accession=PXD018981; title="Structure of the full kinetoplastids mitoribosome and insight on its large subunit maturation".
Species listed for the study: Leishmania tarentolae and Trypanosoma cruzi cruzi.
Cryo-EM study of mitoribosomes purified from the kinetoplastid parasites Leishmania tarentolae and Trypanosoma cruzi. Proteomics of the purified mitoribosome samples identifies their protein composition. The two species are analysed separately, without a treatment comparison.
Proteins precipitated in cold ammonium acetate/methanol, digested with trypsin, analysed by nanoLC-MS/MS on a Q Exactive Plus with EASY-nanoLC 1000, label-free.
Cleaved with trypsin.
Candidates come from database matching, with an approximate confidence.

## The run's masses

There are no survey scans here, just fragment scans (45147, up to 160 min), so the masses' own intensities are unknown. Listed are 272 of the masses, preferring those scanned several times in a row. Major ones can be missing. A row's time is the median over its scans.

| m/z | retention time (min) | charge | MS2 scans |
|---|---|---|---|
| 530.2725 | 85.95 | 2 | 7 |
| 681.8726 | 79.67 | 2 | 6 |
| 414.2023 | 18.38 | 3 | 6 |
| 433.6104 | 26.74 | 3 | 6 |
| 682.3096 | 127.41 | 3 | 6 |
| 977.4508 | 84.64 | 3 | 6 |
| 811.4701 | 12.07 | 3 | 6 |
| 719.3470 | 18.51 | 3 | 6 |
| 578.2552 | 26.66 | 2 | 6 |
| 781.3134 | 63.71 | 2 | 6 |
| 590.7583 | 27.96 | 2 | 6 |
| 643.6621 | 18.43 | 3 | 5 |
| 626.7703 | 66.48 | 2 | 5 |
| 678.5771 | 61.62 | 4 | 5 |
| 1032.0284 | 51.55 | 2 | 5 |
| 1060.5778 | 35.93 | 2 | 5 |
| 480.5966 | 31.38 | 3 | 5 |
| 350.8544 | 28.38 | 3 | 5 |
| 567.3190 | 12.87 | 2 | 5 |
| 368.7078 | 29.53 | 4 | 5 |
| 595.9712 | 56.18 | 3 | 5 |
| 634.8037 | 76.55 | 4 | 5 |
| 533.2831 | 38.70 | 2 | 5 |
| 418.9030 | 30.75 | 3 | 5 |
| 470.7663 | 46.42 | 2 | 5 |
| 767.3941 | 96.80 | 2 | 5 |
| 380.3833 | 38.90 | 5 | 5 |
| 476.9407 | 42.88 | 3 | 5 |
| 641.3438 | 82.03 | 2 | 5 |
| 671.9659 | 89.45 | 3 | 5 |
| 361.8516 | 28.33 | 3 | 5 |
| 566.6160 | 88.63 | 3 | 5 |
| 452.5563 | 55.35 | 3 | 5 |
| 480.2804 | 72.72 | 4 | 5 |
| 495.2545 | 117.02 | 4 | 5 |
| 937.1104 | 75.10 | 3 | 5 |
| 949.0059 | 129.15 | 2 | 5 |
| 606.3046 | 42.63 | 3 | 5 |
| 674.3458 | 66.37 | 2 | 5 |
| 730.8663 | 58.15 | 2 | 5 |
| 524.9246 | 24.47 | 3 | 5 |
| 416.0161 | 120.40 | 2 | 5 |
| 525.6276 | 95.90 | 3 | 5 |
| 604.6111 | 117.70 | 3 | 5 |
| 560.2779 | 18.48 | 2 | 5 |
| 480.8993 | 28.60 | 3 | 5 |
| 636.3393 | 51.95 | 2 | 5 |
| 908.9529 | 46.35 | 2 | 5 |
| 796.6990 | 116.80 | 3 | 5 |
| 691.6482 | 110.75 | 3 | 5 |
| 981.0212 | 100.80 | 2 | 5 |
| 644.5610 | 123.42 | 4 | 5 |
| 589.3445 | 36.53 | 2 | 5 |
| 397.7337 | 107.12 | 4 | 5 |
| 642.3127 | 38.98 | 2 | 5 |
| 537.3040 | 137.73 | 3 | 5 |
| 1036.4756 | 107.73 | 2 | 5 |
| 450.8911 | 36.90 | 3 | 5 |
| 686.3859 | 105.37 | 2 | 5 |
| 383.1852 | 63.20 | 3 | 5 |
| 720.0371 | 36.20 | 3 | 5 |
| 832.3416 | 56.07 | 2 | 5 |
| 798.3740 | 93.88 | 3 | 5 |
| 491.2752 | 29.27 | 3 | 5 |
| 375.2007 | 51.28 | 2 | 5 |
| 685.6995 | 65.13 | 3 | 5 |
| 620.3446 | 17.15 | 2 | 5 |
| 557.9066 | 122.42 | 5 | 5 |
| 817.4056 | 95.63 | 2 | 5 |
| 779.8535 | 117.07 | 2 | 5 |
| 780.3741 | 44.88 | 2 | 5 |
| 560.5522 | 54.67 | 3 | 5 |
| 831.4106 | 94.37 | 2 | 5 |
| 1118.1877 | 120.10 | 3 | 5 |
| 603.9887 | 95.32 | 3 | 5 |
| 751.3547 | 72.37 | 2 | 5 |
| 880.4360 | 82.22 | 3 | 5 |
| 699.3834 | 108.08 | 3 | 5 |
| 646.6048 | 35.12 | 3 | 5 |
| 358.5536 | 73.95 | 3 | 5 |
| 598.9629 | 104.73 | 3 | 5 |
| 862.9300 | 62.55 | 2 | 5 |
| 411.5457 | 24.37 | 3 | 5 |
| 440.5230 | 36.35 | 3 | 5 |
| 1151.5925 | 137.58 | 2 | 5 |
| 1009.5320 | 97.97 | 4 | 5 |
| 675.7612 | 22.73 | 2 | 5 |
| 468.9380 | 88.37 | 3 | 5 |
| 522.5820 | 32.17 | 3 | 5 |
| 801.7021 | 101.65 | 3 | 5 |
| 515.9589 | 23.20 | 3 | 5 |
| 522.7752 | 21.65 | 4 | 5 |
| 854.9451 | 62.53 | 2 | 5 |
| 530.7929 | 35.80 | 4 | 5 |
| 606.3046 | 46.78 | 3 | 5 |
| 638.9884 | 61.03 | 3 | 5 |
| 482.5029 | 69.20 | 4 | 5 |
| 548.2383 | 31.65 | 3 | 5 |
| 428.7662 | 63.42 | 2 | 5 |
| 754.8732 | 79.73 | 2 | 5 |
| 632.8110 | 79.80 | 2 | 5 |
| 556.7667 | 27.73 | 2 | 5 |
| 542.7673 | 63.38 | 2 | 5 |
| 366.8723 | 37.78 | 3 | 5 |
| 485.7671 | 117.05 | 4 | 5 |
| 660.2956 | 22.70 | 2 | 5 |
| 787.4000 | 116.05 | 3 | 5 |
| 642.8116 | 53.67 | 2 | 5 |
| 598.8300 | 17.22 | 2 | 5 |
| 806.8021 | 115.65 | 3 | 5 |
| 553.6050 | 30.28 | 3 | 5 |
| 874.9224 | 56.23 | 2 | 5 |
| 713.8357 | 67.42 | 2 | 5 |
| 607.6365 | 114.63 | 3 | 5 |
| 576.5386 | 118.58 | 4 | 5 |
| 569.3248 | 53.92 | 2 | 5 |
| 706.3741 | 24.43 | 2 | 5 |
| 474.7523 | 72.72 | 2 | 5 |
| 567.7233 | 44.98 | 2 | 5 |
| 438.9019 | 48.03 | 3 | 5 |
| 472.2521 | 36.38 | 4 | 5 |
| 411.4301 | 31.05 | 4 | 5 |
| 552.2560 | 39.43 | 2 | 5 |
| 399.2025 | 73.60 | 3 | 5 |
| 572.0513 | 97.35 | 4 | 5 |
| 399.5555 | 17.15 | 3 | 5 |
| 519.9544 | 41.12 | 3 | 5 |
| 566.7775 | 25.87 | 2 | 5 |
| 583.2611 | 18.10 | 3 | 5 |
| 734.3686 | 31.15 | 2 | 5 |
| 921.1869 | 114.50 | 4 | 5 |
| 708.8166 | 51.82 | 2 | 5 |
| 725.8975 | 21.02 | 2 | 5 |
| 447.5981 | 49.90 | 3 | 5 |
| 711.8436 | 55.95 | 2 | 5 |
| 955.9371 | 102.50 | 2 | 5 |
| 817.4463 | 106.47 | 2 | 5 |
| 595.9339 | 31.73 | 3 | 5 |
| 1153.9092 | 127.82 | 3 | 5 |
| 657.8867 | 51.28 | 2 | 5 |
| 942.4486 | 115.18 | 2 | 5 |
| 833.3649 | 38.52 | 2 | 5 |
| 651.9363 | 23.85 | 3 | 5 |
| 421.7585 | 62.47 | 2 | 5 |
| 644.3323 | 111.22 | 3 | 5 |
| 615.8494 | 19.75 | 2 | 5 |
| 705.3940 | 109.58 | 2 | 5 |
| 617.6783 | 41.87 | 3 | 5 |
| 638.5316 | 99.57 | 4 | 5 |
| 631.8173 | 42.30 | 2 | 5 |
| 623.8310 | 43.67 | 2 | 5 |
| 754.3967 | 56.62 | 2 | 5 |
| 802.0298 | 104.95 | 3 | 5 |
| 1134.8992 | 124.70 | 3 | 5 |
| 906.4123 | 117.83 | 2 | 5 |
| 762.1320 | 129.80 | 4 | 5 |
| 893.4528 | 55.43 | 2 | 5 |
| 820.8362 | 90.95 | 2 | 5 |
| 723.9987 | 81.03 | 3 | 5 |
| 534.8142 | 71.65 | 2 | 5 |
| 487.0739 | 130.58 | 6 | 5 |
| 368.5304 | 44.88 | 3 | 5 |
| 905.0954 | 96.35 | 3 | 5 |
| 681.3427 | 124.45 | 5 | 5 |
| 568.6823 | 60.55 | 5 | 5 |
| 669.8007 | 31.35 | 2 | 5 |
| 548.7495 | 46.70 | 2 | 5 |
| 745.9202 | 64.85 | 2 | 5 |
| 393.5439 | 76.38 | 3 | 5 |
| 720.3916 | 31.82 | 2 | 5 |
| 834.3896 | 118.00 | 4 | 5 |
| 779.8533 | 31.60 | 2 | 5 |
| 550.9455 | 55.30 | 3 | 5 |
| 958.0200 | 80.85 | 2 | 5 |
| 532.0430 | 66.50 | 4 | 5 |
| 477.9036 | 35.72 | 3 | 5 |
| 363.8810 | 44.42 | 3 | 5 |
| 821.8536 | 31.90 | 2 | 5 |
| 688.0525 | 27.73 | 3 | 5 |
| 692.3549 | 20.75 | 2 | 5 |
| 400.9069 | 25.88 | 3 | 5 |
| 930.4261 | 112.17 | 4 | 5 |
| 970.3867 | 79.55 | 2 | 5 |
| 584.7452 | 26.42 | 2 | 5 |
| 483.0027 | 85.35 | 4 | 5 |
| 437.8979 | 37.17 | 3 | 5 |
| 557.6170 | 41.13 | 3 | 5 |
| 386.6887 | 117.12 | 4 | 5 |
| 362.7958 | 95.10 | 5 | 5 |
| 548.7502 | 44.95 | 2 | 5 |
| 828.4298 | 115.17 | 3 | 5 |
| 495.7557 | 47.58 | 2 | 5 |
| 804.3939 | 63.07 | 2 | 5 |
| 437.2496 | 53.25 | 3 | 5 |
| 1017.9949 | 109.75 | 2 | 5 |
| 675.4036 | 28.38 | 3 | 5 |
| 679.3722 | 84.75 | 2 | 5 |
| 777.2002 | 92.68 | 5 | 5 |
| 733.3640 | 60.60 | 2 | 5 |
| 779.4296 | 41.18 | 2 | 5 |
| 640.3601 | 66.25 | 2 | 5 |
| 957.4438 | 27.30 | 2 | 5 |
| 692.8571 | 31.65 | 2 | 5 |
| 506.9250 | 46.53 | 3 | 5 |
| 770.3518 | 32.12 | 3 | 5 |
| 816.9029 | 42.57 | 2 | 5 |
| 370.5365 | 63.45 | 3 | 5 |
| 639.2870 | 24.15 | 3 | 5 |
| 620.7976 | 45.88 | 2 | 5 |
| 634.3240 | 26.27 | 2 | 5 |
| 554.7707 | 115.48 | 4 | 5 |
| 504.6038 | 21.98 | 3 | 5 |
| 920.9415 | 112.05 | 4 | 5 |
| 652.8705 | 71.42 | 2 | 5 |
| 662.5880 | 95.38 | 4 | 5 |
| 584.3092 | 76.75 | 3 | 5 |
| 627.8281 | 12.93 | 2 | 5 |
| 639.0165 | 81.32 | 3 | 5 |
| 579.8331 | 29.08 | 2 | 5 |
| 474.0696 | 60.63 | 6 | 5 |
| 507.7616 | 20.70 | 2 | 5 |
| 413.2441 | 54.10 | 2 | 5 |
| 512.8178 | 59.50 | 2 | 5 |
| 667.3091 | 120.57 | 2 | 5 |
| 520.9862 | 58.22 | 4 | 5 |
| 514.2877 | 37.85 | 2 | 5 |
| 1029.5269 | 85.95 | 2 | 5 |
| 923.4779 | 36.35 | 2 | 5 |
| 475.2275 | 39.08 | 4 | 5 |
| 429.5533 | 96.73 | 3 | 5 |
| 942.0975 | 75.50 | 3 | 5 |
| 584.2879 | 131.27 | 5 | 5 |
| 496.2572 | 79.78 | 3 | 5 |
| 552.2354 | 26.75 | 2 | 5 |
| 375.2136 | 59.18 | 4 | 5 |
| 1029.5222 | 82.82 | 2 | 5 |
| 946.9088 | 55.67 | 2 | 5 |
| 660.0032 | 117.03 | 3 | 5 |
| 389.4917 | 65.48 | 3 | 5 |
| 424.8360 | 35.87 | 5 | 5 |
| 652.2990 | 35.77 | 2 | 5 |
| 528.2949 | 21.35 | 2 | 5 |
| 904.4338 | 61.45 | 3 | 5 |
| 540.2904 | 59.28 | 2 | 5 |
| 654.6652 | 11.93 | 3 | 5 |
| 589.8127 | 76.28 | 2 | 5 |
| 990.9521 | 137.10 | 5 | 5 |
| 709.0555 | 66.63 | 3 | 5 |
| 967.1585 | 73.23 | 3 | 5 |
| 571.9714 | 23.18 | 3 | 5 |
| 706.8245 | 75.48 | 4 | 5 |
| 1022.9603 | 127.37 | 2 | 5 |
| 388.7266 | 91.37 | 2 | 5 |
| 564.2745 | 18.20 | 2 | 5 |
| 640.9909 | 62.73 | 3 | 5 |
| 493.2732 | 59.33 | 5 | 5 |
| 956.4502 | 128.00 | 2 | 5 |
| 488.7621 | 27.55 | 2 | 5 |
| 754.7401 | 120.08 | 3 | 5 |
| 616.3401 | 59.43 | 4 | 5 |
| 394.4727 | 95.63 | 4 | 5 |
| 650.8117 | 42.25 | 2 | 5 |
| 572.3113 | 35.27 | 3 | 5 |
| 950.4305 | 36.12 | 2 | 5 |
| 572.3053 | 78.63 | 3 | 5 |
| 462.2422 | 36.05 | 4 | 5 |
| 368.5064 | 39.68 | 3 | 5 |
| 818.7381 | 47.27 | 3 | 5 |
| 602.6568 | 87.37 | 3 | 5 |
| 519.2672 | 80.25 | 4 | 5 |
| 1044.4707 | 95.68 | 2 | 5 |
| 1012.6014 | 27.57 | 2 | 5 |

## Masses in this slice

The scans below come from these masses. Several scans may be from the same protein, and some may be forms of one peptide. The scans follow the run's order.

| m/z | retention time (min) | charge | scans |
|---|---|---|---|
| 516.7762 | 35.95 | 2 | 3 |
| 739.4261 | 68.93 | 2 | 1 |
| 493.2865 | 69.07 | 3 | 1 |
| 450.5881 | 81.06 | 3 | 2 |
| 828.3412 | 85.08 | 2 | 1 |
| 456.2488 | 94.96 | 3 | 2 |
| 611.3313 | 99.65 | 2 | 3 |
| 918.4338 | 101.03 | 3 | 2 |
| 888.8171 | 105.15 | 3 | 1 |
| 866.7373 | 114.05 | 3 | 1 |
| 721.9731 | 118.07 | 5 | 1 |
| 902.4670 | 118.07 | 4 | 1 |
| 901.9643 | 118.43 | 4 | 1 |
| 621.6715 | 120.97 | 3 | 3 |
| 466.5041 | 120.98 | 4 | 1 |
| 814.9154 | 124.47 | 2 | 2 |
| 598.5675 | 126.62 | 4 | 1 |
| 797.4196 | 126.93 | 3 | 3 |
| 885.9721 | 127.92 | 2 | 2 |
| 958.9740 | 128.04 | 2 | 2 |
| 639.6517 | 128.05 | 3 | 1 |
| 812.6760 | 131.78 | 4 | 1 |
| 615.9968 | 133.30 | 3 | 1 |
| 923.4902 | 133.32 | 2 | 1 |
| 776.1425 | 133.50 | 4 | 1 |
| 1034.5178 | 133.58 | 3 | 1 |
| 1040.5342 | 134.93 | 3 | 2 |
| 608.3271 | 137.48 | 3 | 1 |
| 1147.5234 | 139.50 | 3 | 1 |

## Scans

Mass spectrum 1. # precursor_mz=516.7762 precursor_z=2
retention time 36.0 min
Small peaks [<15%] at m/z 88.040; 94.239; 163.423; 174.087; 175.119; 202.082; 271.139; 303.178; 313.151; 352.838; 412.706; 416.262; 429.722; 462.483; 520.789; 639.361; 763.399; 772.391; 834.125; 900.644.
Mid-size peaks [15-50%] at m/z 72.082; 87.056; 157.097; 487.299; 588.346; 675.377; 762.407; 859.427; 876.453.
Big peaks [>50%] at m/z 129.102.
Peptide call: GVNSSTALQR, probability 0.99
Marked peaks: 72.08 = imm. V, 87.06 = imm. N, 129.10 = a2, 157.10 = b2, 174.09 = internal NS-CO, 175.12 = y1, 202.08 = internal NS, 271.14 = b3, 303.18 = y2, 416.26 = y3, 429.72 = y8-H2O++, 487.30 = y4, 588.35 = y5, 675.38 = y6, 762.41 = y7, 859.43 = y8-NH3, 876.45 = y8

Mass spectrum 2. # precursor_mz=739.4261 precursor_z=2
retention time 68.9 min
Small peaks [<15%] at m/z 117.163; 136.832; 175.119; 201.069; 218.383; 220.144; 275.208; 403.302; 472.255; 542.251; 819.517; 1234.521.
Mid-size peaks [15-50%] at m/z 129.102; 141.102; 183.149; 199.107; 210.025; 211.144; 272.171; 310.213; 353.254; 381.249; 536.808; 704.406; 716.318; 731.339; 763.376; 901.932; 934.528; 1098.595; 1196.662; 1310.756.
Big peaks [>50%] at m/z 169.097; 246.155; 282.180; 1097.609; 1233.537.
Peptide call: APIVYDATMLKKK, probability 0.99
Marked peaks: 129.10 = y1-H2O, 141.10 = a2, 169.10 = b2, 275.21 = y2, 282.18 = b3, 310.21 = internal PIV, 353.25 = a4, 381.25 = b4, 403.30 = y3, 819.52 = y7, 934.53 = y8, 1097.61 = y9, 1196.66 = y10

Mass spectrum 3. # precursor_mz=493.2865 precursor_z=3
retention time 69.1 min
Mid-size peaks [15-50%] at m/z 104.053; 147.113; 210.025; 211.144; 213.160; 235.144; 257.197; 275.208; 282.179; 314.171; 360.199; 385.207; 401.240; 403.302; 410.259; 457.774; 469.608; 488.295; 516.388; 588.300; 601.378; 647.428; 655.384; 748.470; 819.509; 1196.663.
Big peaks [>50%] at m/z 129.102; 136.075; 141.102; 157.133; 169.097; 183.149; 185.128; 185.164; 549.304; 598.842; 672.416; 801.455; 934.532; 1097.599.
The same neutral mass as scan 2, at another charge and at about the same time. Recurring here: that scan's b2, b3, y2, y3, y7, y8, y9 and y10.
Peptide call: APIVYDATMLKKK, probability 0.99
Marked peaks: 104.05 = imm. M, 129.10 = y1-H2O, 136.08 = imm. Y, 141.10 = a2, 147.11 = y1, 169.10 = b2, 183.15 = internal PI-CO, 185.16 = internal IV-CO, 211.14 = internal PI, 213.16 = internal IV, 257.20 = y2-H2O, 275.21 = y2, 282.18 = b3, 403.30 = y3, 410.26 = y7++, 469.61 = y12+++, 516.39 = y4, 549.30 = y9++, 588.30 = internal PIVYD, 598.84 = y10++, 647.43 = y5, 655.38 = y11++, 748.47 = y6, 819.51 = y7, 934.53 = y8, 1097.60 = y9, 1196.66 = y10

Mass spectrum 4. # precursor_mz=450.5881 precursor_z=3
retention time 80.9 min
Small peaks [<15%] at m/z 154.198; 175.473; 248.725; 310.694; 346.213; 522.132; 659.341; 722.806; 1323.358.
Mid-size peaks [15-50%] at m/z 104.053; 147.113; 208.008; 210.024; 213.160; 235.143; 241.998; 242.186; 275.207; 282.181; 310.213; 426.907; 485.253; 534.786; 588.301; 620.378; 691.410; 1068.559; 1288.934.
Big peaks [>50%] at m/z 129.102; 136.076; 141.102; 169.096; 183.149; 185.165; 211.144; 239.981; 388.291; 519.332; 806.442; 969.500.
Compared with scan 2, the neutral mass is about 128.10 Da lighter. Shared peaks include that scan's b2, b3 and y2. Shifted by that mass: that scan's y7 to 691.41 (y6 here), y8 to 806.44 (y7 here), y9 to 969.50 (y8 here), y10 to 1068.56 (y9 here).
Peptide call: APIVYDATMLKK, probability 0.99
Marked peaks: 104.05 = imm. M, 129.10 = y1-H2O, 136.08 = imm. Y, 141.10 = a2, 147.11 = y1, 169.10 = b2, 183.15 = internal PI-CO, 185.17 = internal IV-CO, 211.14 = internal PI, 213.16 = internal IV, 242.19 = internal LK, 275.21 = y2, 282.18 = b3, 310.21 = internal PIV, 310.69 = y5++, 346.21 = y6++, 388.29 = y3, 426.91 = y11+++, 485.25 = y8++, 519.33 = y4, 534.79 = y9++, 588.30 = internal PIVYD, 620.38 = y5, 659.34 = b6, 691.41 = y6, 806.44 = y7, 969.50 = y8, 1068.56 = y9

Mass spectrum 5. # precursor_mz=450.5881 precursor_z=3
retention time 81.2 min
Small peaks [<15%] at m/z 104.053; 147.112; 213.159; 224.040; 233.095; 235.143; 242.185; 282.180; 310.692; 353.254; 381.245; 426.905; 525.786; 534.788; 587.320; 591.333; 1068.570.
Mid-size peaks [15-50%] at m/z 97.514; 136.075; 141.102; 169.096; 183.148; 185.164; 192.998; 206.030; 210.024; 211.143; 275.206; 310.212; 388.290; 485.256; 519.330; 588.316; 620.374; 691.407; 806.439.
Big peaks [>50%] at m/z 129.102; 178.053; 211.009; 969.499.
The same precursor as scan 4 and at about the same time. Shared peaks include that scan's y5++, y6, y7, y8, y8++, y9, y9++ and y11+++.
Peptide call: APIVYDATMLKK, probability 0.99
Marked peaks: 104.05 = imm. M, 129.10 = y1-H2O, 136.08 = imm. Y, 141.10 = a2, 147.11 = y1, 169.10 = b2, 183.15 = internal PI-CO, 185.16 = internal IV-CO, 211.14 = internal PI, 213.16 = internal IV, 233.10 = internal TM, 242.19 = internal LK, 275.21 = y2, 282.18 = b3, 310.21 = internal PIV, 310.69 = y5++, 353.25 = a4, 381.25 = b4, 388.29 = y3, 426.91 = y11+++, 485.26 = y8++, 519.33 = y4, 525.79 = y9-H2O++, 534.79 = y9++, 591.33 = y10++, 620.37 = y5, 691.41 = y6, 806.44 = y7, 969.50 = y8, 1068.57 = y9

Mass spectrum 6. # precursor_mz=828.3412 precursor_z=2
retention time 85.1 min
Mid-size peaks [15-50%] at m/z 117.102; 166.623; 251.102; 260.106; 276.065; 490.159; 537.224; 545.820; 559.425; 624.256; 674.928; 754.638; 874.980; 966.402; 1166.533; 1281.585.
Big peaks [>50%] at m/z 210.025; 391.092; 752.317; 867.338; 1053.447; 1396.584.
Peptide call: VC[+57.0215]DDLSVDGASC[+57.0215]AMR, probability 0.99
Marked peaks: 260.11 = b2, 276.07 = internal C[+57.0215]D, 391.09 = internal C[+57.0215]DD, 490.16 = b4, 537.22 = y4, 624.26 = y5, 752.32 = y7, 867.34 = y8, 966.40 = y9, 1053.45 = y10, 1166.53 = y11, 1396.58 = y13

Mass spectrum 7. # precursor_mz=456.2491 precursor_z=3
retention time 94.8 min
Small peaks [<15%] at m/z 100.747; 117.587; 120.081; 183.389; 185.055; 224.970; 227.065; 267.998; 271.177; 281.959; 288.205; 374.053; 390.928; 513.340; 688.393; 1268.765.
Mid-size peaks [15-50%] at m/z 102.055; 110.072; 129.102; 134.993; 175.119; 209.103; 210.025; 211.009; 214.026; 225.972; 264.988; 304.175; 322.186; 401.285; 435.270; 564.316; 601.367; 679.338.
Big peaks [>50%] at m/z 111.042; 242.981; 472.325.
Peptide call: HALLEDSEALIR, probability 0.99
Marked peaks: 102.06 = imm. E, 110.07 = imm. H, 175.12 = y1, 209.10 = b2, 271.18 = y2-NH3, 288.21 = y2, 304.18 = b3-H2O, 322.19 = b3, 401.29 = y3, 435.27 = b4, 472.33 = y4, 564.32 = b5, 601.37 = y5, 679.34 = b6, 688.39 = y6

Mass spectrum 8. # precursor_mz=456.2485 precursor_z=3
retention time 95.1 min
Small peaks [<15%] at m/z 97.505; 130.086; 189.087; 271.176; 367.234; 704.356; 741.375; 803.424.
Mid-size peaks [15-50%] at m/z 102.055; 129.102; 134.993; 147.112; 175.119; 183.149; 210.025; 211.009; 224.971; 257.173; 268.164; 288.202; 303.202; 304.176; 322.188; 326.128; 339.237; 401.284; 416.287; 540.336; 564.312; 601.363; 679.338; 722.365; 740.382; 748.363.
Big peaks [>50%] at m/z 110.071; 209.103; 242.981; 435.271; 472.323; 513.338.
Same precursor as scan 7 and at about the same time. Recurring here: that scan's b4, b5, b6, y1, y2, y3, y4 and y5.
Peptide call: HALLEDSEALIR, probability 0.99
Marked peaks: 102.06 = imm. E, 110.07 = imm. H, 175.12 = y1, 209.10 = b2, 271.18 = y2-NH3, 288.20 = y2, 304.18 = b3-H2O, 322.19 = b3, 401.28 = y3, 435.27 = b4, 472.32 = y4, 564.31 = b5, 601.36 = y5, 679.34 = b6, 748.36 = b7-H2O, 803.42 = y7

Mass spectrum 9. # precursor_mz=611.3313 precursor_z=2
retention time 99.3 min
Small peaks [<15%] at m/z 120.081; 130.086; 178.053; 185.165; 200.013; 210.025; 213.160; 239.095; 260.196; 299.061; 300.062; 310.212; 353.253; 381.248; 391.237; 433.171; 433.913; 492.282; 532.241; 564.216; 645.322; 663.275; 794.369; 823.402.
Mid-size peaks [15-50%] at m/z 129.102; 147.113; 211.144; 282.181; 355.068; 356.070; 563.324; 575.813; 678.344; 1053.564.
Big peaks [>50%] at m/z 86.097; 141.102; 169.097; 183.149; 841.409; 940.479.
Against scan 4, this peptide measures about 128.09 Da lighter. The peaks in common include scan 4's b2, b3 and y1. Moved by the same mass: scan 4's y3 to 260.20 (y2 here), y4 to 391.24 (y3 here), y5 to 492.28 (y4 here), y6 to 563.32 (y5 here), y7 to 678.34 (y6 here).
Peptide call: APIVYDATMLK, probability 0.99
Marked peaks: 86.10 = imm. L/I, 129.10 = y1-H2O, 130.09 = y1-NH3, 141.10 = a2, 147.11 = y1, 169.10 = b2, 183.15 = internal PI-CO, 185.17 = internal IV-CO, 211.14 = internal PI, 213.16 = internal IV, 260.20 = y2, 282.18 = b3, 310.21 = internal PIV, 353.25 = a4, 381.25 = b4, 391.24 = y3, 492.28 = y4, 563.32 = y5, 575.81 = y10++, 678.34 = y6, 823.40 = y7-H2O, 841.41 = y7, 940.48 = y8, 1053.56 = y9

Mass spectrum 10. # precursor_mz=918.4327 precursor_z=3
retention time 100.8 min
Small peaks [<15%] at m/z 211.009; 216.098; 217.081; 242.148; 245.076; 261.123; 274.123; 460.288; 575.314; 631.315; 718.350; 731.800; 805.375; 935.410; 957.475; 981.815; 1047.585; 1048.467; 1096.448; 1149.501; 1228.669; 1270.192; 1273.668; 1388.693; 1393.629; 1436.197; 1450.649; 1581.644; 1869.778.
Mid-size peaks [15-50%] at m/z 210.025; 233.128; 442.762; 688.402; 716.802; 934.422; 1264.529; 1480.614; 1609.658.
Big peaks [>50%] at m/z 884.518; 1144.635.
Peptide call: RTGTTNSSENTDTDEPYPVLDTALR, probability 0.99
Marked peaks: 216.10 = internal TN, 217.08 = internal SE, 233.13 = internal PY-CO, 245.08 = internal DE, 261.12 = internal PY, 442.76 = y8++, 460.29 = y4, 575.31 = y5, 631.32 = b6, 688.40 = y6, 718.35 = b7, 731.80 = b14-H2O++, 805.38 = b8, 884.52 = y8, 934.42 = b9, 1047.59 = y9, 1048.47 = b10, 1144.64 = y10, 1149.50 = b11, 1264.53 = b12, 1273.67 = y11, 1388.69 = y12, 1480.61 = b14, 1609.66 = b15, 1869.78 = b17

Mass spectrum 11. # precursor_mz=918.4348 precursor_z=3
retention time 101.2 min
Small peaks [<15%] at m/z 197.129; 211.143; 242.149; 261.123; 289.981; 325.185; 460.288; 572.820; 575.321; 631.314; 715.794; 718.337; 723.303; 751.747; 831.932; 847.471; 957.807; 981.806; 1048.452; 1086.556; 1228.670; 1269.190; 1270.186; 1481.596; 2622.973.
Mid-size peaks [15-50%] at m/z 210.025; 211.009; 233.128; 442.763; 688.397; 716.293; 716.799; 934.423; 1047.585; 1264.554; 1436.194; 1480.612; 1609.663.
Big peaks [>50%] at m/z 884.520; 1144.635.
Same precursor as scan 10 and at about the same time. Recurring here: that scan's b15, y4, y5, y6, y8, y8++, y9 and y10.
Peptide call: RTGTTNSSENTDTDEPYPVLDTALR, probability 0.99
Marked peaks: 197.13 = internal PV, 233.13 = internal PY-CO, 261.12 = internal PY, 442.76 = y8++, 460.29 = y4, 572.82 = y10++, 575.32 = y5, 631.31 = b6, 688.40 = y6, 718.34 = b7, 884.52 = y8, 934.42 = b9, 1047.59 = y9, 1048.45 = b10, 1144.64 = y10, 1264.55 = b12, 1480.61 = b14, 1609.66 = b15

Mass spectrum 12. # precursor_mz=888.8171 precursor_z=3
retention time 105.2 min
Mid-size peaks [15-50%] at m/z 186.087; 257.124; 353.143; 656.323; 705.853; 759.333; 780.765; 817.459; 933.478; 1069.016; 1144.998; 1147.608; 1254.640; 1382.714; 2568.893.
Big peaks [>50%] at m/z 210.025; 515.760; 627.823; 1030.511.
Peptide call: NAALLQDLIRNPDKAPPTSTASVDR with an M+1 precursor, probability 0.60
Marked peaks: 186.09 = b2, 257.12 = b3, 515.76 = y10++, 817.46 = b15++, 933.48 = y9, 1030.51 = y10, 1147.61 = y21++

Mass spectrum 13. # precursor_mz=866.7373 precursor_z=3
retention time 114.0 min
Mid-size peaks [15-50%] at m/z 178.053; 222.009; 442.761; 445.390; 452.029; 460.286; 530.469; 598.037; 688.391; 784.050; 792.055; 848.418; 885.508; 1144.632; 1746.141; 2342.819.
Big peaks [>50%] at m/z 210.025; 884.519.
Peptide call: TGTTNSSENTDTDEPYPVLDTALR with an M+1 precursor, probability 0.60
Marked peaks: 442.76 = y8++, 460.29 = y4, 688.39 = y6, 884.52 = y8, 1144.63 = y10

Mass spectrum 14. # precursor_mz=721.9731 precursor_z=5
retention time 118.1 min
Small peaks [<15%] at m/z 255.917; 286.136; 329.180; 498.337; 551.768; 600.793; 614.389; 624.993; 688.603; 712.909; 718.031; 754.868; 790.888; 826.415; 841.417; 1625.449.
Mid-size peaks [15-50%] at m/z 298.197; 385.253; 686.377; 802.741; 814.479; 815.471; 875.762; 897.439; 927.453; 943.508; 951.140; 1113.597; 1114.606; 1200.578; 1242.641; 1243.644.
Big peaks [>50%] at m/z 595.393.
Peptide call: DALEQQRYPVPC[+57.0215]AVALHHHDLLSGAAC[+57.0215]PILPR with an M+1 precursor, probability 0.60
Marked peaks: 298.20 = y5++, 329.18 = internal LSGA, 385.25 = y3, 498.34 = y4, 595.39 = y5, 600.79 = b10++, 841.42 = b7, 897.44 = b16-H2O++, 1200.58 = b10, 1243.64 = y23-H2O++

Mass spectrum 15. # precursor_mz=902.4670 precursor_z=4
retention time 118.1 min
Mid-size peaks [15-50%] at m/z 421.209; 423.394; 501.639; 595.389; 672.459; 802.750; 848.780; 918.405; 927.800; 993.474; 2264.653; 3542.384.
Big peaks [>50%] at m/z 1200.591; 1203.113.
Peptide call: DALEQQRYPVPC[+57.0215]AVALHHHDLLSGAAC[+57.0215]PILPR with an M+2 precursor, probability 0.60
Marked peaks: 421.21 = b7++, 595.39 = y5, 1200.59 = b10, 1203.11 = y22++

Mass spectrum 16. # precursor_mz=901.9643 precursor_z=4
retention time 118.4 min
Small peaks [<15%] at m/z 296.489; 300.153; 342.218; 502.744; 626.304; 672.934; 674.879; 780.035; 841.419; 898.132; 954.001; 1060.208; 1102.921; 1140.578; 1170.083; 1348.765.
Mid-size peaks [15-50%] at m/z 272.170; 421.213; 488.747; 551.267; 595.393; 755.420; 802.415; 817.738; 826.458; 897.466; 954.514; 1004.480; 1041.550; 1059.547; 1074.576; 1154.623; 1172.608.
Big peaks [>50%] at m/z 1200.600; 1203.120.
Peptide call: DALEQQRYPVPC[+57.0215]AVALHHHDLLSGAAC[+57.0215]PILPR, probability 0.99
Marked peaks: 272.17 = y2, 300.15 = b3, 421.21 = b7++, 502.74 = b8++, 551.27 = b9++, 595.39 = y5, 755.42 = y6, 780.04 = b20+++, 802.42 = y22+++, 817.74 = b21+++, 826.46 = y7, 841.42 = b7, 897.47 = y16++, 954.00 = y17++, 954.51 = y9, 1004.48 = b8, 1041.55 = y10, 1059.55 = y28+++, 1074.58 = y20++, 1154.62 = y11, 1172.61 = a10, 1200.60 = b10, 1203.12 = y22++

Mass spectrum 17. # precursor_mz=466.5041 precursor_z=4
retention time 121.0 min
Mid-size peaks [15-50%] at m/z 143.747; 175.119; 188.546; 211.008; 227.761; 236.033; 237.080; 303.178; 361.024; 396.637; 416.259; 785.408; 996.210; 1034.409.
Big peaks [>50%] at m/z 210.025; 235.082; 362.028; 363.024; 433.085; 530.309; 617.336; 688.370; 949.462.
Peptide call: QKESSELFIIASNLQR, probability 0.90
Marked peaks: 175.12 = y1, 303.18 = y2, 416.26 = y3, 530.31 = y4, 617.34 = y5, 688.37 = y6, 949.46 = b8

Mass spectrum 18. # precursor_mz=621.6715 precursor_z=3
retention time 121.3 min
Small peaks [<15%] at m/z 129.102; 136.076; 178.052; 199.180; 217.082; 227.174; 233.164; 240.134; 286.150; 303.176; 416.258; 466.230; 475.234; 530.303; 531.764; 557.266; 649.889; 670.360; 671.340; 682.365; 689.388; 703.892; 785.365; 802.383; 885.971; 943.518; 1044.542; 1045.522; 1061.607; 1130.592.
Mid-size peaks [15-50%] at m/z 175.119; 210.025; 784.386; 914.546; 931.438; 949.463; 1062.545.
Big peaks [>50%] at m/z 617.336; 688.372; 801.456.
The same neutral mass as scan 17, in a different charge state and at about the same time. The peaks in common include scan 17's b8, y1, y2, y3, y4, y5 and y6.
Peptide call: QKESSELFIIASNLQR, probability 0.99
Marked peaks: 175.12 = y1, 199.18 = internal II-CO, 217.08 = internal ES, 227.17 = internal II, 240.13 = b2-NH3, 286.15 = y2-NH3, 303.18 = y2, 416.26 = y3, 466.23 = b8-H2O++, 475.23 = b8++, 530.30 = y4, 617.34 = y5, 670.36 = y6-H2O, 671.34 = y6-NH3, 688.37 = y6, 784.39 = b7-H2O, 785.37 = b7-NH3, 801.46 = y7, 914.55 = y8, 949.46 = b8, 1044.54 = b9-H2O, 1045.52 = b9-NH3, 1061.61 = y9, 1062.55 = b9

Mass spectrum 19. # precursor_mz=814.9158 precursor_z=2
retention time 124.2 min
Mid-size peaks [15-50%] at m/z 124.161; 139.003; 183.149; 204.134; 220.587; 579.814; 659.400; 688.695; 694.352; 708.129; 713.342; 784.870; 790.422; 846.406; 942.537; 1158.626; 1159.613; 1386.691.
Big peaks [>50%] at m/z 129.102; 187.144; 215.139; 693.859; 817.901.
Peptide call: no reliable match

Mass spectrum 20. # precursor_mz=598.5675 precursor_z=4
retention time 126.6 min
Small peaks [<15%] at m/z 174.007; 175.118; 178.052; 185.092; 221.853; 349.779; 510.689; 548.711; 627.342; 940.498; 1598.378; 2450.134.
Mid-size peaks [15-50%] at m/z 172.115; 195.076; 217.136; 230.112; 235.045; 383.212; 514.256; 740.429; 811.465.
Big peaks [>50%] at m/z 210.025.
Peptide call: MITQALVASHNAAAAEALIMAHR with an M+1 precursor, probability 0.90
Marked peaks: 175.12 = y1, 217.14 = a2, 383.21 = y3, 514.26 = y4, 627.34 = y5, 740.43 = y6, 811.47 = y7, 940.50 = y8

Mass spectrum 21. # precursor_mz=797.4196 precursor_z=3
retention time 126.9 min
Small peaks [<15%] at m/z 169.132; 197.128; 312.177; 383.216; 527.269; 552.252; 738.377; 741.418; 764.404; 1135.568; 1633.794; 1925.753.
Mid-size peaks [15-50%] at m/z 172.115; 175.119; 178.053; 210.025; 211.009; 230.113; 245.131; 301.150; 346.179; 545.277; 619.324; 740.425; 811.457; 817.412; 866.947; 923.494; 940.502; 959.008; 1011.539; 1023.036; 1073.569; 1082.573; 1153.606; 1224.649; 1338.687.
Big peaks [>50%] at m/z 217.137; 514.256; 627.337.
Peptide call: MITQALVASHNAAAAEALIMAHR, probability 0.99
Marked peaks: 175.12 = y1, 217.14 = a2, 230.11 = internal TQ, 245.13 = b2, 301.15 = internal TQA, 312.18 = y2, 346.18 = b3, 383.22 = y3, 514.26 = y4, 527.27 = b5-H2O, 545.28 = b5, 619.32 = b12++, 627.34 = y5, 738.38 = y14++, 740.43 = y6, 811.46 = y7, 817.41 = y16++, 866.95 = y17++, 923.49 = y18++, 940.50 = y8, 959.01 = y19++, 1011.54 = y9, 1023.04 = y20++, 1073.57 = y21++, 1082.57 = y10, 1153.61 = y11, 1224.65 = y12, 1338.69 = y13

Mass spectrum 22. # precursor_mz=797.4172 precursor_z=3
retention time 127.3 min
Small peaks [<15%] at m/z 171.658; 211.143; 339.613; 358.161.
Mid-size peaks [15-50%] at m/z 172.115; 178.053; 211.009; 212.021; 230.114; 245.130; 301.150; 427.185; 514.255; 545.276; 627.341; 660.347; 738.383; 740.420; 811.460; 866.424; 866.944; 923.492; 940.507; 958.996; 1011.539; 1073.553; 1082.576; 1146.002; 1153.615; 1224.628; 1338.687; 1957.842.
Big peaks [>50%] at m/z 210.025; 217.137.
The same precursor as scan 21 and at about the same time. Recurring here: that scan's y11, y12, y13, y14++, y17++, y18++, y19++ and y21++.
Peptide call: MITQALVASHNAAAAEALIMAHR, probability 0.99
Marked peaks: 217.14 = a2, 230.11 = internal TQ, 245.13 = b2, 301.15 = internal TQA, 514.26 = y4, 545.28 = b5, 627.34 = y5, 738.38 = y14++, 740.42 = y6, 811.46 = y7, 866.94 = y17++, 923.49 = y18++, 940.51 = y8, 959.00 = y19++, 1011.54 = y9, 1073.55 = y21++, 1082.58 = y10, 1153.62 = y11, 1224.63 = y12, 1338.69 = y13

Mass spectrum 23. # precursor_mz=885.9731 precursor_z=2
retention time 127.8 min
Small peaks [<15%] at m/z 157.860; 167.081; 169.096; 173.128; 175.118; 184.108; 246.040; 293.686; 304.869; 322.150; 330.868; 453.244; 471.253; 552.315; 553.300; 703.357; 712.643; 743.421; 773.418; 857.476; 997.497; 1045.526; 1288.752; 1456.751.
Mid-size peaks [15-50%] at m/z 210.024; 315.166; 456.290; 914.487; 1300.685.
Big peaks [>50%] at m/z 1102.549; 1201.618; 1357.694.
Peptide call: SLNVGVVGMGNMGVPIAR, probability 0.99
Marked peaks: 173.13 = a2, 175.12 = y1, 315.17 = b3, 453.24 = b5-H2O, 456.29 = y4, 471.25 = b5, 552.32 = b6-H2O, 553.30 = b6-NH3, 743.42 = y7, 857.48 = y8, 914.49 = b10, 1045.53 = y10, 1102.55 = y11, 1201.62 = y12, 1300.69 = y13, 1357.69 = y14

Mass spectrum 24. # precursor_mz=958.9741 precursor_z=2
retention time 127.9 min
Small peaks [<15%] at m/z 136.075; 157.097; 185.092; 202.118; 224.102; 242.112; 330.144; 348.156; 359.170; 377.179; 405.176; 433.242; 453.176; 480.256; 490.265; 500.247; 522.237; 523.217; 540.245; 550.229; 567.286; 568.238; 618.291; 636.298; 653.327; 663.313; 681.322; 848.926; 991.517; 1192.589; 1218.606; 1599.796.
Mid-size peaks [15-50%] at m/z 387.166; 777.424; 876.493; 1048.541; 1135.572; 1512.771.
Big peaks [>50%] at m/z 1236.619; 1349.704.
Peptide call: YGPSYITSGDVPLSTFGR, probability 0.99
Marked peaks: 136.08 = imm. Y, 157.10 = internal PS-CO, 185.09 = internal PS, 224.10 = internal GPS-H2O, 242.11 = internal GPS, 330.14 = internal PSY-H2O, 348.16 = internal PSY, 377.18 = a4, 387.17 = b4-H2O, 405.18 = b4, 480.26 = y4, 540.25 = a5, 550.23 = b5-H2O, 567.29 = y5, 568.24 = b5, 653.33 = a6, 663.31 = b6-H2O, 681.32 = b6, 777.42 = y7, 848.93 = y16++, 876.49 = y8, 991.52 = y9, 1048.54 = y10, 1135.57 = y11, 1218.61 = y12-H2O, 1236.62 = y12, 1349.70 = y13, 1512.77 = y14, 1599.80 = y15

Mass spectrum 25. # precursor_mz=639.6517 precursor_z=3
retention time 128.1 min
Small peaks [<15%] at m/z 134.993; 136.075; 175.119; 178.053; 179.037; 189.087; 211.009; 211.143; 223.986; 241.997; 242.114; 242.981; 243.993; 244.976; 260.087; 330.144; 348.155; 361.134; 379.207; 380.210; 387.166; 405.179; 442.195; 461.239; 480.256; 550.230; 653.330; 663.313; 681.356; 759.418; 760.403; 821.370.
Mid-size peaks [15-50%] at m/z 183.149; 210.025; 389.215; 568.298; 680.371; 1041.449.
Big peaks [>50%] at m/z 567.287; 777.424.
Same neutral mass as scan 24, in a different charge state and at about the same time. Shared peaks include scan 24's b4, y4, y5 and y7.
Peptide call: YGPSYITSGDVPLSTFGR, probability 0.99
Marked peaks: 136.08 = imm. Y, 175.12 = y1, 183.15 = internal PL-CO, 189.09 = internal TS, 211.14 = internal PL, 242.11 = internal GPS, 260.09 = internal SGD, 330.14 = internal PSY-H2O, 348.16 = internal PSY, 361.13 = internal TSGD, 379.21 = y3, 380.21 = y7-H2O++, 387.17 = b4-H2O, 389.22 = y7++, 405.18 = b4, 461.24 = internal PSYI, 480.26 = y4, 550.23 = b5-H2O, 567.29 = y5, 663.31 = b6-H2O, 680.37 = y6, 759.42 = y7-H2O, 760.40 = y7-NH3, 777.42 = y7, 1041.45 = b10

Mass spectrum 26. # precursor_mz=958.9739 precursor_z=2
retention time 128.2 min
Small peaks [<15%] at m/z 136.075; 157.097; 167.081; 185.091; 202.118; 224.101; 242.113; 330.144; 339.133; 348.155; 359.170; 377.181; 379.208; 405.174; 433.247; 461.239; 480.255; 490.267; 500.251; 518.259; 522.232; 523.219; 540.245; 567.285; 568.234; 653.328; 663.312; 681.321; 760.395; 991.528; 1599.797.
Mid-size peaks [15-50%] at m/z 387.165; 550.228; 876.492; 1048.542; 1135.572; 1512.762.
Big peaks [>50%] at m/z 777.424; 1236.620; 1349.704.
Same neutral mass as scan 25, at another charge and at about the same time. Shared peaks include that scan's b4, y3, y4, y5 and y7.
Peptide call: YGPSYITSGDVPLSTFGR, probability 0.99
Marked peaks: 136.08 = imm. Y, 157.10 = internal PS-CO, 167.08 = internal PS-H2O, 185.09 = internal PS, 224.10 = internal GPS-H2O, 242.11 = internal GPS, 330.14 = internal PSY-H2O, 348.16 = internal PSY, 377.18 = a4, 379.21 = y3, 387.17 = b4-H2O, 405.17 = b4, 461.24 = internal PSYI, 480.26 = y4, 540.25 = a5, 550.23 = b5-H2O, 567.29 = y5, 568.23 = b5, 653.33 = a6, 663.31 = b6-H2O, 681.32 = b6, 760.40 = y7-NH3, 777.42 = y7, 876.49 = y8, 1048.54 = y10, 1135.57 = y11, 1236.62 = y12, 1349.70 = y13, 1512.76 = y14, 1599.80 = y15

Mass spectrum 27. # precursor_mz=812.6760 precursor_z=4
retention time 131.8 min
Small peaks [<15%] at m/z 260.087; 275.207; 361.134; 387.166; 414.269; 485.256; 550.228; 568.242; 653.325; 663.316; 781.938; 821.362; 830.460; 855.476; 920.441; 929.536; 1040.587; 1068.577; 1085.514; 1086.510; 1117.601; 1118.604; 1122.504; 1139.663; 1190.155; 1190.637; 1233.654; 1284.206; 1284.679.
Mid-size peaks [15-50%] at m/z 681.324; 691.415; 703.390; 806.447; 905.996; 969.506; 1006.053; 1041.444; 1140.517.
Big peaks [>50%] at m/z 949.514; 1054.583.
Against scan 4, this peptide measures about 1897.93 Da heavier. Recurring here: scan 4's y2, y6, y7, y8, y8++ and y9.
Peptide call: YGPSYITSGDVPLSTFGRAPIVYDATMLKK, probability 0.99
Marked peaks: 260.09 = internal SGD, 275.21 = y2, 361.13 = internal TSGD, 387.17 = b4-H2O, 485.26 = y8++, 550.23 = b5-H2O, 568.24 = b5, 653.33 = a6, 663.32 = b6-H2O, 681.32 = b6, 691.42 = y6, 703.39 = y19+++, 781.94 = y14++, 806.45 = y7, 855.48 = y15++, 906.00 = y16++, 949.51 = y17++, 969.51 = y8, 1006.05 = y18++, 1041.44 = b10, 1054.58 = y19++, 1068.58 = y9, 1122.50 = b11-H2O, 1140.52 = b11, 1190.16 = y22++, 1233.65 = y23++

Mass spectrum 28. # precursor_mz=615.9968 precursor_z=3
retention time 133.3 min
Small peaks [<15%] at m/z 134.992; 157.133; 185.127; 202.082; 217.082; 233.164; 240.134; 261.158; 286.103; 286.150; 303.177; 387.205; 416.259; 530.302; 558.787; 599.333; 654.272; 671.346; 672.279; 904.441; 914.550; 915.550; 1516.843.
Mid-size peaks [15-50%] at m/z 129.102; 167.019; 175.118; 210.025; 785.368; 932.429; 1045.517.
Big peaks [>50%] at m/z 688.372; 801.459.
Relative to scan 17, the neutral mass is about 17.02 Da lighter. Recurring here: scan 17's y1, y2, y3, y4 and y6. Shifted by that mass: that scan's b8 to 932.43.
Peptide call: [-17.0265]-QKESSELFIIASNLQR, probability 0.99
Marked peaks: 157.13 = internal IA-CO, 175.12 = y1, 185.13 = internal IA, 202.08 = internal SN, 217.08 = internal ES, 233.16 = internal LF-CO, 240.13 = b2, 261.16 = internal LF, 286.15 = y2-NH3, 303.18 = y2, 416.26 = y3, 530.30 = y4, 599.33 = y5-H2O, 654.27 = b6-H2O, 671.35 = y6-NH3, 672.28 = b6, 688.37 = y6, 785.37 = b7, 801.46 = y7, 904.44 = a8, 914.55 = y8, 915.55 = y8 iso1, 932.43 = b8, 1045.52 = b9

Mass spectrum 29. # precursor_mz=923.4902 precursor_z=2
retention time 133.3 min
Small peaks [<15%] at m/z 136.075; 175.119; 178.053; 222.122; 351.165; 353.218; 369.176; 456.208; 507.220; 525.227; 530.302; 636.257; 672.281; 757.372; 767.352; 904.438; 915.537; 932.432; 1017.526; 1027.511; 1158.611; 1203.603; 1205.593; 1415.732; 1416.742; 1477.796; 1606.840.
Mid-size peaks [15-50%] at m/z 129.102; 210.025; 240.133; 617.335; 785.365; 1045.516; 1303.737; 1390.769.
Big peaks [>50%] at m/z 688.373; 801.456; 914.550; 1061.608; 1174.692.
Same neutral mass as scan 28, in a different charge state and at about the same time. Shared peaks include scan 28's b6, b7, b8, b9, y1, y4, y6 and y7.
Peptide call: [-17.0265]-QKESSELFIIASNLQR, probability 0.99
Marked peaks: 175.12 = y1, 222.12 = b2-H2O, 240.13 = b2, 351.17 = b3-H2O, 369.18 = b3, 456.21 = b4, 525.23 = b5-H2O, 530.30 = y4, 617.34 = y5, 672.28 = b6, 688.37 = y6, 757.37 = a7, 767.35 = b7-H2O, 785.37 = b7, 801.46 = y7, 904.44 = a8, 932.43 = b8, 1017.53 = a9, 1027.51 = b9-H2O, 1045.52 = b9, 1061.61 = y9, 1158.61 = b10, 1174.69 = y10, 1303.74 = y11, 1390.77 = y12, 1477.80 = y13, 1606.84 = y14

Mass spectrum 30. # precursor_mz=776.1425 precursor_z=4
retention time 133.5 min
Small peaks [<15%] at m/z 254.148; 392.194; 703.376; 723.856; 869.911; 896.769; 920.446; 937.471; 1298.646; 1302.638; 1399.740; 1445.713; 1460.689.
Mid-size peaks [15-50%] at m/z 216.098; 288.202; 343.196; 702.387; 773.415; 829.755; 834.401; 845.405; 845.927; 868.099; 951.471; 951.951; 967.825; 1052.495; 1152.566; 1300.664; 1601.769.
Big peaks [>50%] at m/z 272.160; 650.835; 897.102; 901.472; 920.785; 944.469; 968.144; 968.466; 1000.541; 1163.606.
Peptide call: SLAAASDAGMGDRDIATVVHYVQAGEVELR, probability 0.90
Marked peaks: 254.15 = b3-H2O, 272.16 = b3, 288.20 = y2, 343.20 = b4, 650.84 = y11++, 773.42 = y7, 896.77 = y25+++, 901.47 = y8, 920.45 = y26+++, 1000.54 = y9, 1163.61 = y10, 1300.66 = y11, 1399.74 = y12

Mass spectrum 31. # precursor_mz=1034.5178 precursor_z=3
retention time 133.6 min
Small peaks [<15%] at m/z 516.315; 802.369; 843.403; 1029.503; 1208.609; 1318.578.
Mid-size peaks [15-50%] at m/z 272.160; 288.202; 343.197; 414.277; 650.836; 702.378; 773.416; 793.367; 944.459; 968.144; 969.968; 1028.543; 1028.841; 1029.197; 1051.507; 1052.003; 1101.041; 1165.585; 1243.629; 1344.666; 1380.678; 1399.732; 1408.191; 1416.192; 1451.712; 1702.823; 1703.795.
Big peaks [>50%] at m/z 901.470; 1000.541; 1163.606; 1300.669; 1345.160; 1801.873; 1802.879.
Same neutral mass as scan 30, in a different charge state and at about the same time. The peaks in common include scan 30's y2, y7, y8, y9, y10, y11, y11++ and y12.
Peptide call: SLAAASDAGMGDRDIATVVHYVQAGEVELR, probability 0.99
Marked peaks: 272.16 = b3, 288.20 = y2, 343.20 = b4, 516.32 = y4, 650.84 = y11++, 702.38 = y6, 773.42 = y7, 793.37 = b17-H2O++, 802.37 = b17++, 843.40 = b18-NH3++, 901.47 = y8, 969.97 = b20++, 1000.54 = y9, 1028.84 = precursor-NH3+++, 1051.51 = b21++, 1052.00 = b21++ iso1, 1101.04 = b22++, 1163.61 = y10, 1243.63 = y23++, 1300.67 = y11, 1318.58 = b14, 1344.67 = y25++, 1399.73 = y12, 1702.82 = b18, 1801.87 = b19, 1802.88 = b19 iso1

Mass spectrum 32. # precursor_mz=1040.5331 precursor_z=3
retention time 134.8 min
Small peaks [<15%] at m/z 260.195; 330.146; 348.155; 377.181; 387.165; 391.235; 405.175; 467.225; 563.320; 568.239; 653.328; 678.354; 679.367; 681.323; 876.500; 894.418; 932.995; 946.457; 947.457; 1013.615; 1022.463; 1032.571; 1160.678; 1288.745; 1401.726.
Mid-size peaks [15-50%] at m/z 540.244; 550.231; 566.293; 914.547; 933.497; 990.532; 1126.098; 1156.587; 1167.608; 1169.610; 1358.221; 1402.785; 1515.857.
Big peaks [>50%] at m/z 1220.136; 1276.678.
Relative to scan 27, this peptide measures about 128.10 Da lighter. Recurring here: scan 27's b5 and b6. Shifted by that mass, divided by the ion's charge: that scan's y6 to 563.32 (y5 here), y7 to 678.35 (y6 here), y19++ to 990.53 (y18++ here), y22++ to 1126.10 (y21++ here), y23++ to 1169.61 (y22++ here).
Peptide call: YGPSYITSGDVPLSTFGRAPIVYDATMLK, probability 0.90
Marked peaks: 260.20 = y2, 330.15 = internal PSY-H2O, 348.16 = internal PSY, 377.18 = a4, 387.17 = b4-H2O, 391.24 = y3, 405.18 = b4, 540.24 = a5, 550.23 = b5-H2O, 563.32 = y5, 568.24 = b5, 653.33 = a6, 678.35 = y6, 681.32 = b6, 933.00 = y17-H2O++, 933.50 = y17-NH3++, 990.53 = y18++, 1126.10 = y21++, 1169.61 = y22++, 1220.14 = y23++, 1276.68 = y24++, 1358.22 = y25++, 1401.73 = y26++

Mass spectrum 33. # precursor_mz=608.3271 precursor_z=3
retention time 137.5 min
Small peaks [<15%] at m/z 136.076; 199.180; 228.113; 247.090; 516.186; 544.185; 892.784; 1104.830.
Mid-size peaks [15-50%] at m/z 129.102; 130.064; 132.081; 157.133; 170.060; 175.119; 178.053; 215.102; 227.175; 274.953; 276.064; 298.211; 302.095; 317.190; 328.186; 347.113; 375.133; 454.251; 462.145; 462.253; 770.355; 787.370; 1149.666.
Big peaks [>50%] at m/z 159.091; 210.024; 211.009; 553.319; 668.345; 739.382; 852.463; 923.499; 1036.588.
Peptide call: WC[+57.0215]DVLLLALADVHAAR, probability 0.99
Marked peaks: 159.09 = imm. W, 175.12 = y1, 199.18 = internal LL-CO, 215.10 = internal DV, 227.18 = internal LL, 276.06 = internal C[+57.0215]D, 298.21 = internal LLA, 317.19 = y3, 328.19 = internal DVL, 347.11 = b2, 375.13 = internal C[+57.0215]DV, 454.25 = y4, 462.15 = b3, 462.25 = y9++, 553.32 = y5, 668.35 = y6, 739.38 = y7, 787.37 = b6, 852.46 = y8, 923.50 = y9, 1036.59 = y10, 1149.67 = y11

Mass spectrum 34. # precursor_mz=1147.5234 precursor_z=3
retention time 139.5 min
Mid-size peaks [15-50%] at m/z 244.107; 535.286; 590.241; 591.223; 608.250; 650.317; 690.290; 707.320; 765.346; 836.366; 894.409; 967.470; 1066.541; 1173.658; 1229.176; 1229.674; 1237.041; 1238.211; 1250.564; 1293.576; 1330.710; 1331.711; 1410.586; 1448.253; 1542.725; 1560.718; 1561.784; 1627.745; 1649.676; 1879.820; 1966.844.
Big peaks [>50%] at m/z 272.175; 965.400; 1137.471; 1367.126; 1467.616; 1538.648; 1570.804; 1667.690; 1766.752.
Peptide call: WGYSNVFLVDYESLVEAGC[+57.0215]IGDAEDDEKMK with an M+1 precursor, probability 0.99
Marked peaks: 244.11 = b2, 535.29 = y4, 590.24 = b5-H2O, 591.22 = b5-NH3, 608.25 = b5, 650.32 = y5, 690.29 = b6-NH3, 707.32 = b6, 765.35 = y6, 836.37 = b7-H2O, 967.47 = b8, 1066.54 = b9, 1137.47 = y10, 1237.04 = y22++, 1250.56 = y11, 1293.58 = y23++, 1367.13 = y24++, 1410.59 = y12, 1467.62 = y13, 1538.65 = y14, 1560.72 = b13, 1649.68 = y15-H2O, 1667.69 = y15, 1766.75 = y16, 1879.82 = y17, 1966.84 = y18

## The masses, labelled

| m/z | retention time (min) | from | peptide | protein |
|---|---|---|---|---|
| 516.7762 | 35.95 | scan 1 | GVNSSTALQR | Rhodanese domain-containing protein (A0A2V2WKM3) |
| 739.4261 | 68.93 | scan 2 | APIVYDATMLKKK | Rhodanese domain-containing protein (A0A2V2WKM3) |
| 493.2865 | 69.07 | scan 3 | APIVYDATMLKKK | Rhodanese domain-containing protein (A0A2V2WKM3) |
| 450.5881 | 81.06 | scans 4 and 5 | APIVYDATMLKK | Rhodanese domain-containing protein (A0A2V2WKM3) |
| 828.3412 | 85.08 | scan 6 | VC[+57.0215]DDLSVDGASC[+57.0215]AMR | Dehydrogenase-like protein (A0A2V2WKI5) |
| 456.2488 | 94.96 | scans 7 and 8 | HALLEDSEALIR | Dehydrogenase-like protein (A0A2V2WKI5) |
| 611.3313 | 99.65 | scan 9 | APIVYDATMLK | Rhodanese domain-containing protein (A0A2V2WKM3) |
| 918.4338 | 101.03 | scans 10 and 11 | RTGTTNSSENTDTDEPYPVLDTALR | Dehydrogenase-like protein (A0A2V2WKI5) |
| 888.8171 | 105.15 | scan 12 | NAALLQDLIRNPDKAPPTSTASVDR with an M+1 precursor (uncertain) | Dehydrogenase-like protein (A0A2V2WKI5), if the peptide is right |
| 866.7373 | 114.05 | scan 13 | TGTTNSSENTDTDEPYPVLDTALR with an M+1 precursor (uncertain) | Dehydrogenase-like protein (A0A2V2WKI5), if the peptide is right |
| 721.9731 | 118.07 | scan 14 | DALEQQRYPVPC[+57.0215]AVALHHHDLLSGAAC[+57.0215]PILPR with an M+1 precursor (uncertain) | Rhodanese domain-containing protein (A0A2V2WKM3), if the peptide is right |
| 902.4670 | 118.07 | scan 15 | DALEQQRYPVPC[+57.0215]AVALHHHDLLSGAAC[+57.0215]PILPR with an M+2 precursor (uncertain) | Rhodanese domain-containing protein (A0A2V2WKM3), if the peptide is right |
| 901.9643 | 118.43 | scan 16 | DALEQQRYPVPC[+57.0215]AVALHHHDLLSGAAC[+57.0215]PILPR | Rhodanese domain-containing protein (A0A2V2WKM3) |
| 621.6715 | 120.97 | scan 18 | QKESSELFIIASNLQR | Rhodanese domain-containing protein (A0A2V2WKM3) |
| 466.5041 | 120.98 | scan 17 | QKESSELFIIASNLQR | Rhodanese domain-containing protein (A0A2V2WKM3) |
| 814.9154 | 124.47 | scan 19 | no label | - |
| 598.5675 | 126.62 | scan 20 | MITQALVASHNAAAAEALIMAHR with an M+1 precursor | Dehydrogenase-like protein (A0A2V2WKI5) |
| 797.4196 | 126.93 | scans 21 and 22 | MITQALVASHNAAAAEALIMAHR | Dehydrogenase-like protein (A0A2V2WKI5) |
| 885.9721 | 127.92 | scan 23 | SLNVGVVGMGNMGVPIAR | Dehydrogenase-like protein (A0A2V2WKI5) |
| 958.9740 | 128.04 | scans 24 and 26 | YGPSYITSGDVPLSTFGR | Rhodanese domain-containing protein (A0A2V2WKM3) |
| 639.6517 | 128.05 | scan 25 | YGPSYITSGDVPLSTFGR | Rhodanese domain-containing protein (A0A2V2WKM3) |
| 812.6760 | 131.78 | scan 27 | YGPSYITSGDVPLSTFGRAPIVYDATMLKK | Rhodanese domain-containing protein (A0A2V2WKM3) |
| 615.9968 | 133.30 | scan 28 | [-17.0265]-QKESSELFIIASNLQR | Rhodanese domain-containing protein (A0A2V2WKM3) |
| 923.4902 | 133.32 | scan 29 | [-17.0265]-QKESSELFIIASNLQR | Rhodanese domain-containing protein (A0A2V2WKM3) |
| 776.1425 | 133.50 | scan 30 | SLAAASDAGMGDRDIATVVHYVQAGEVELR | Dehydrogenase-like protein (A0A2V2WKI5) |
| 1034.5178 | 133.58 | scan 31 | SLAAASDAGMGDRDIATVVHYVQAGEVELR | Dehydrogenase-like protein (A0A2V2WKI5) |
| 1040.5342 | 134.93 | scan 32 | YGPSYITSGDVPLSTFGRAPIVYDATMLK | Rhodanese domain-containing protein (A0A2V2WKM3) |
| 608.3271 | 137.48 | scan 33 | WC[+57.0215]DVLLLALADVHAAR | Dehydrogenase-like protein (A0A2V2WKI5) |
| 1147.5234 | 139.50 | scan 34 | WGYSNVFLVDYESLVEAGC[+57.0215]IGDAEDDEKMK with an M+1 precursor | Rhodanese domain-containing protein (A0A2V2WKM3) |

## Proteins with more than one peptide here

- Scans 1, 2, 3, 4, 5, 9, 16, 17, 18, 24, 25, 26, 27, 28, 29, 32 and 34: 10 peptides of Rhodanese domain-containing protein (C3747_82g66, A0A2V2WKM3, Trypanosoma cruzi). These scans cover residues 19-49 and 63-150 of its 156 residues. Scans 14 and 15 may belong here too.
- Scans 6, 7, 8, 10, 11, 20, 21, 22, 23, 30, 31 and 33: 7 peptides of Dehydrogenase-like protein (C3747_93g108, A0A2V2WKI5, Trypanosoma cruzi). These scans cover residues 7-24, 49-63, 74-101, 190-212 and 277-331 of its 372 residues. Scans 12 and 13 may belong here too.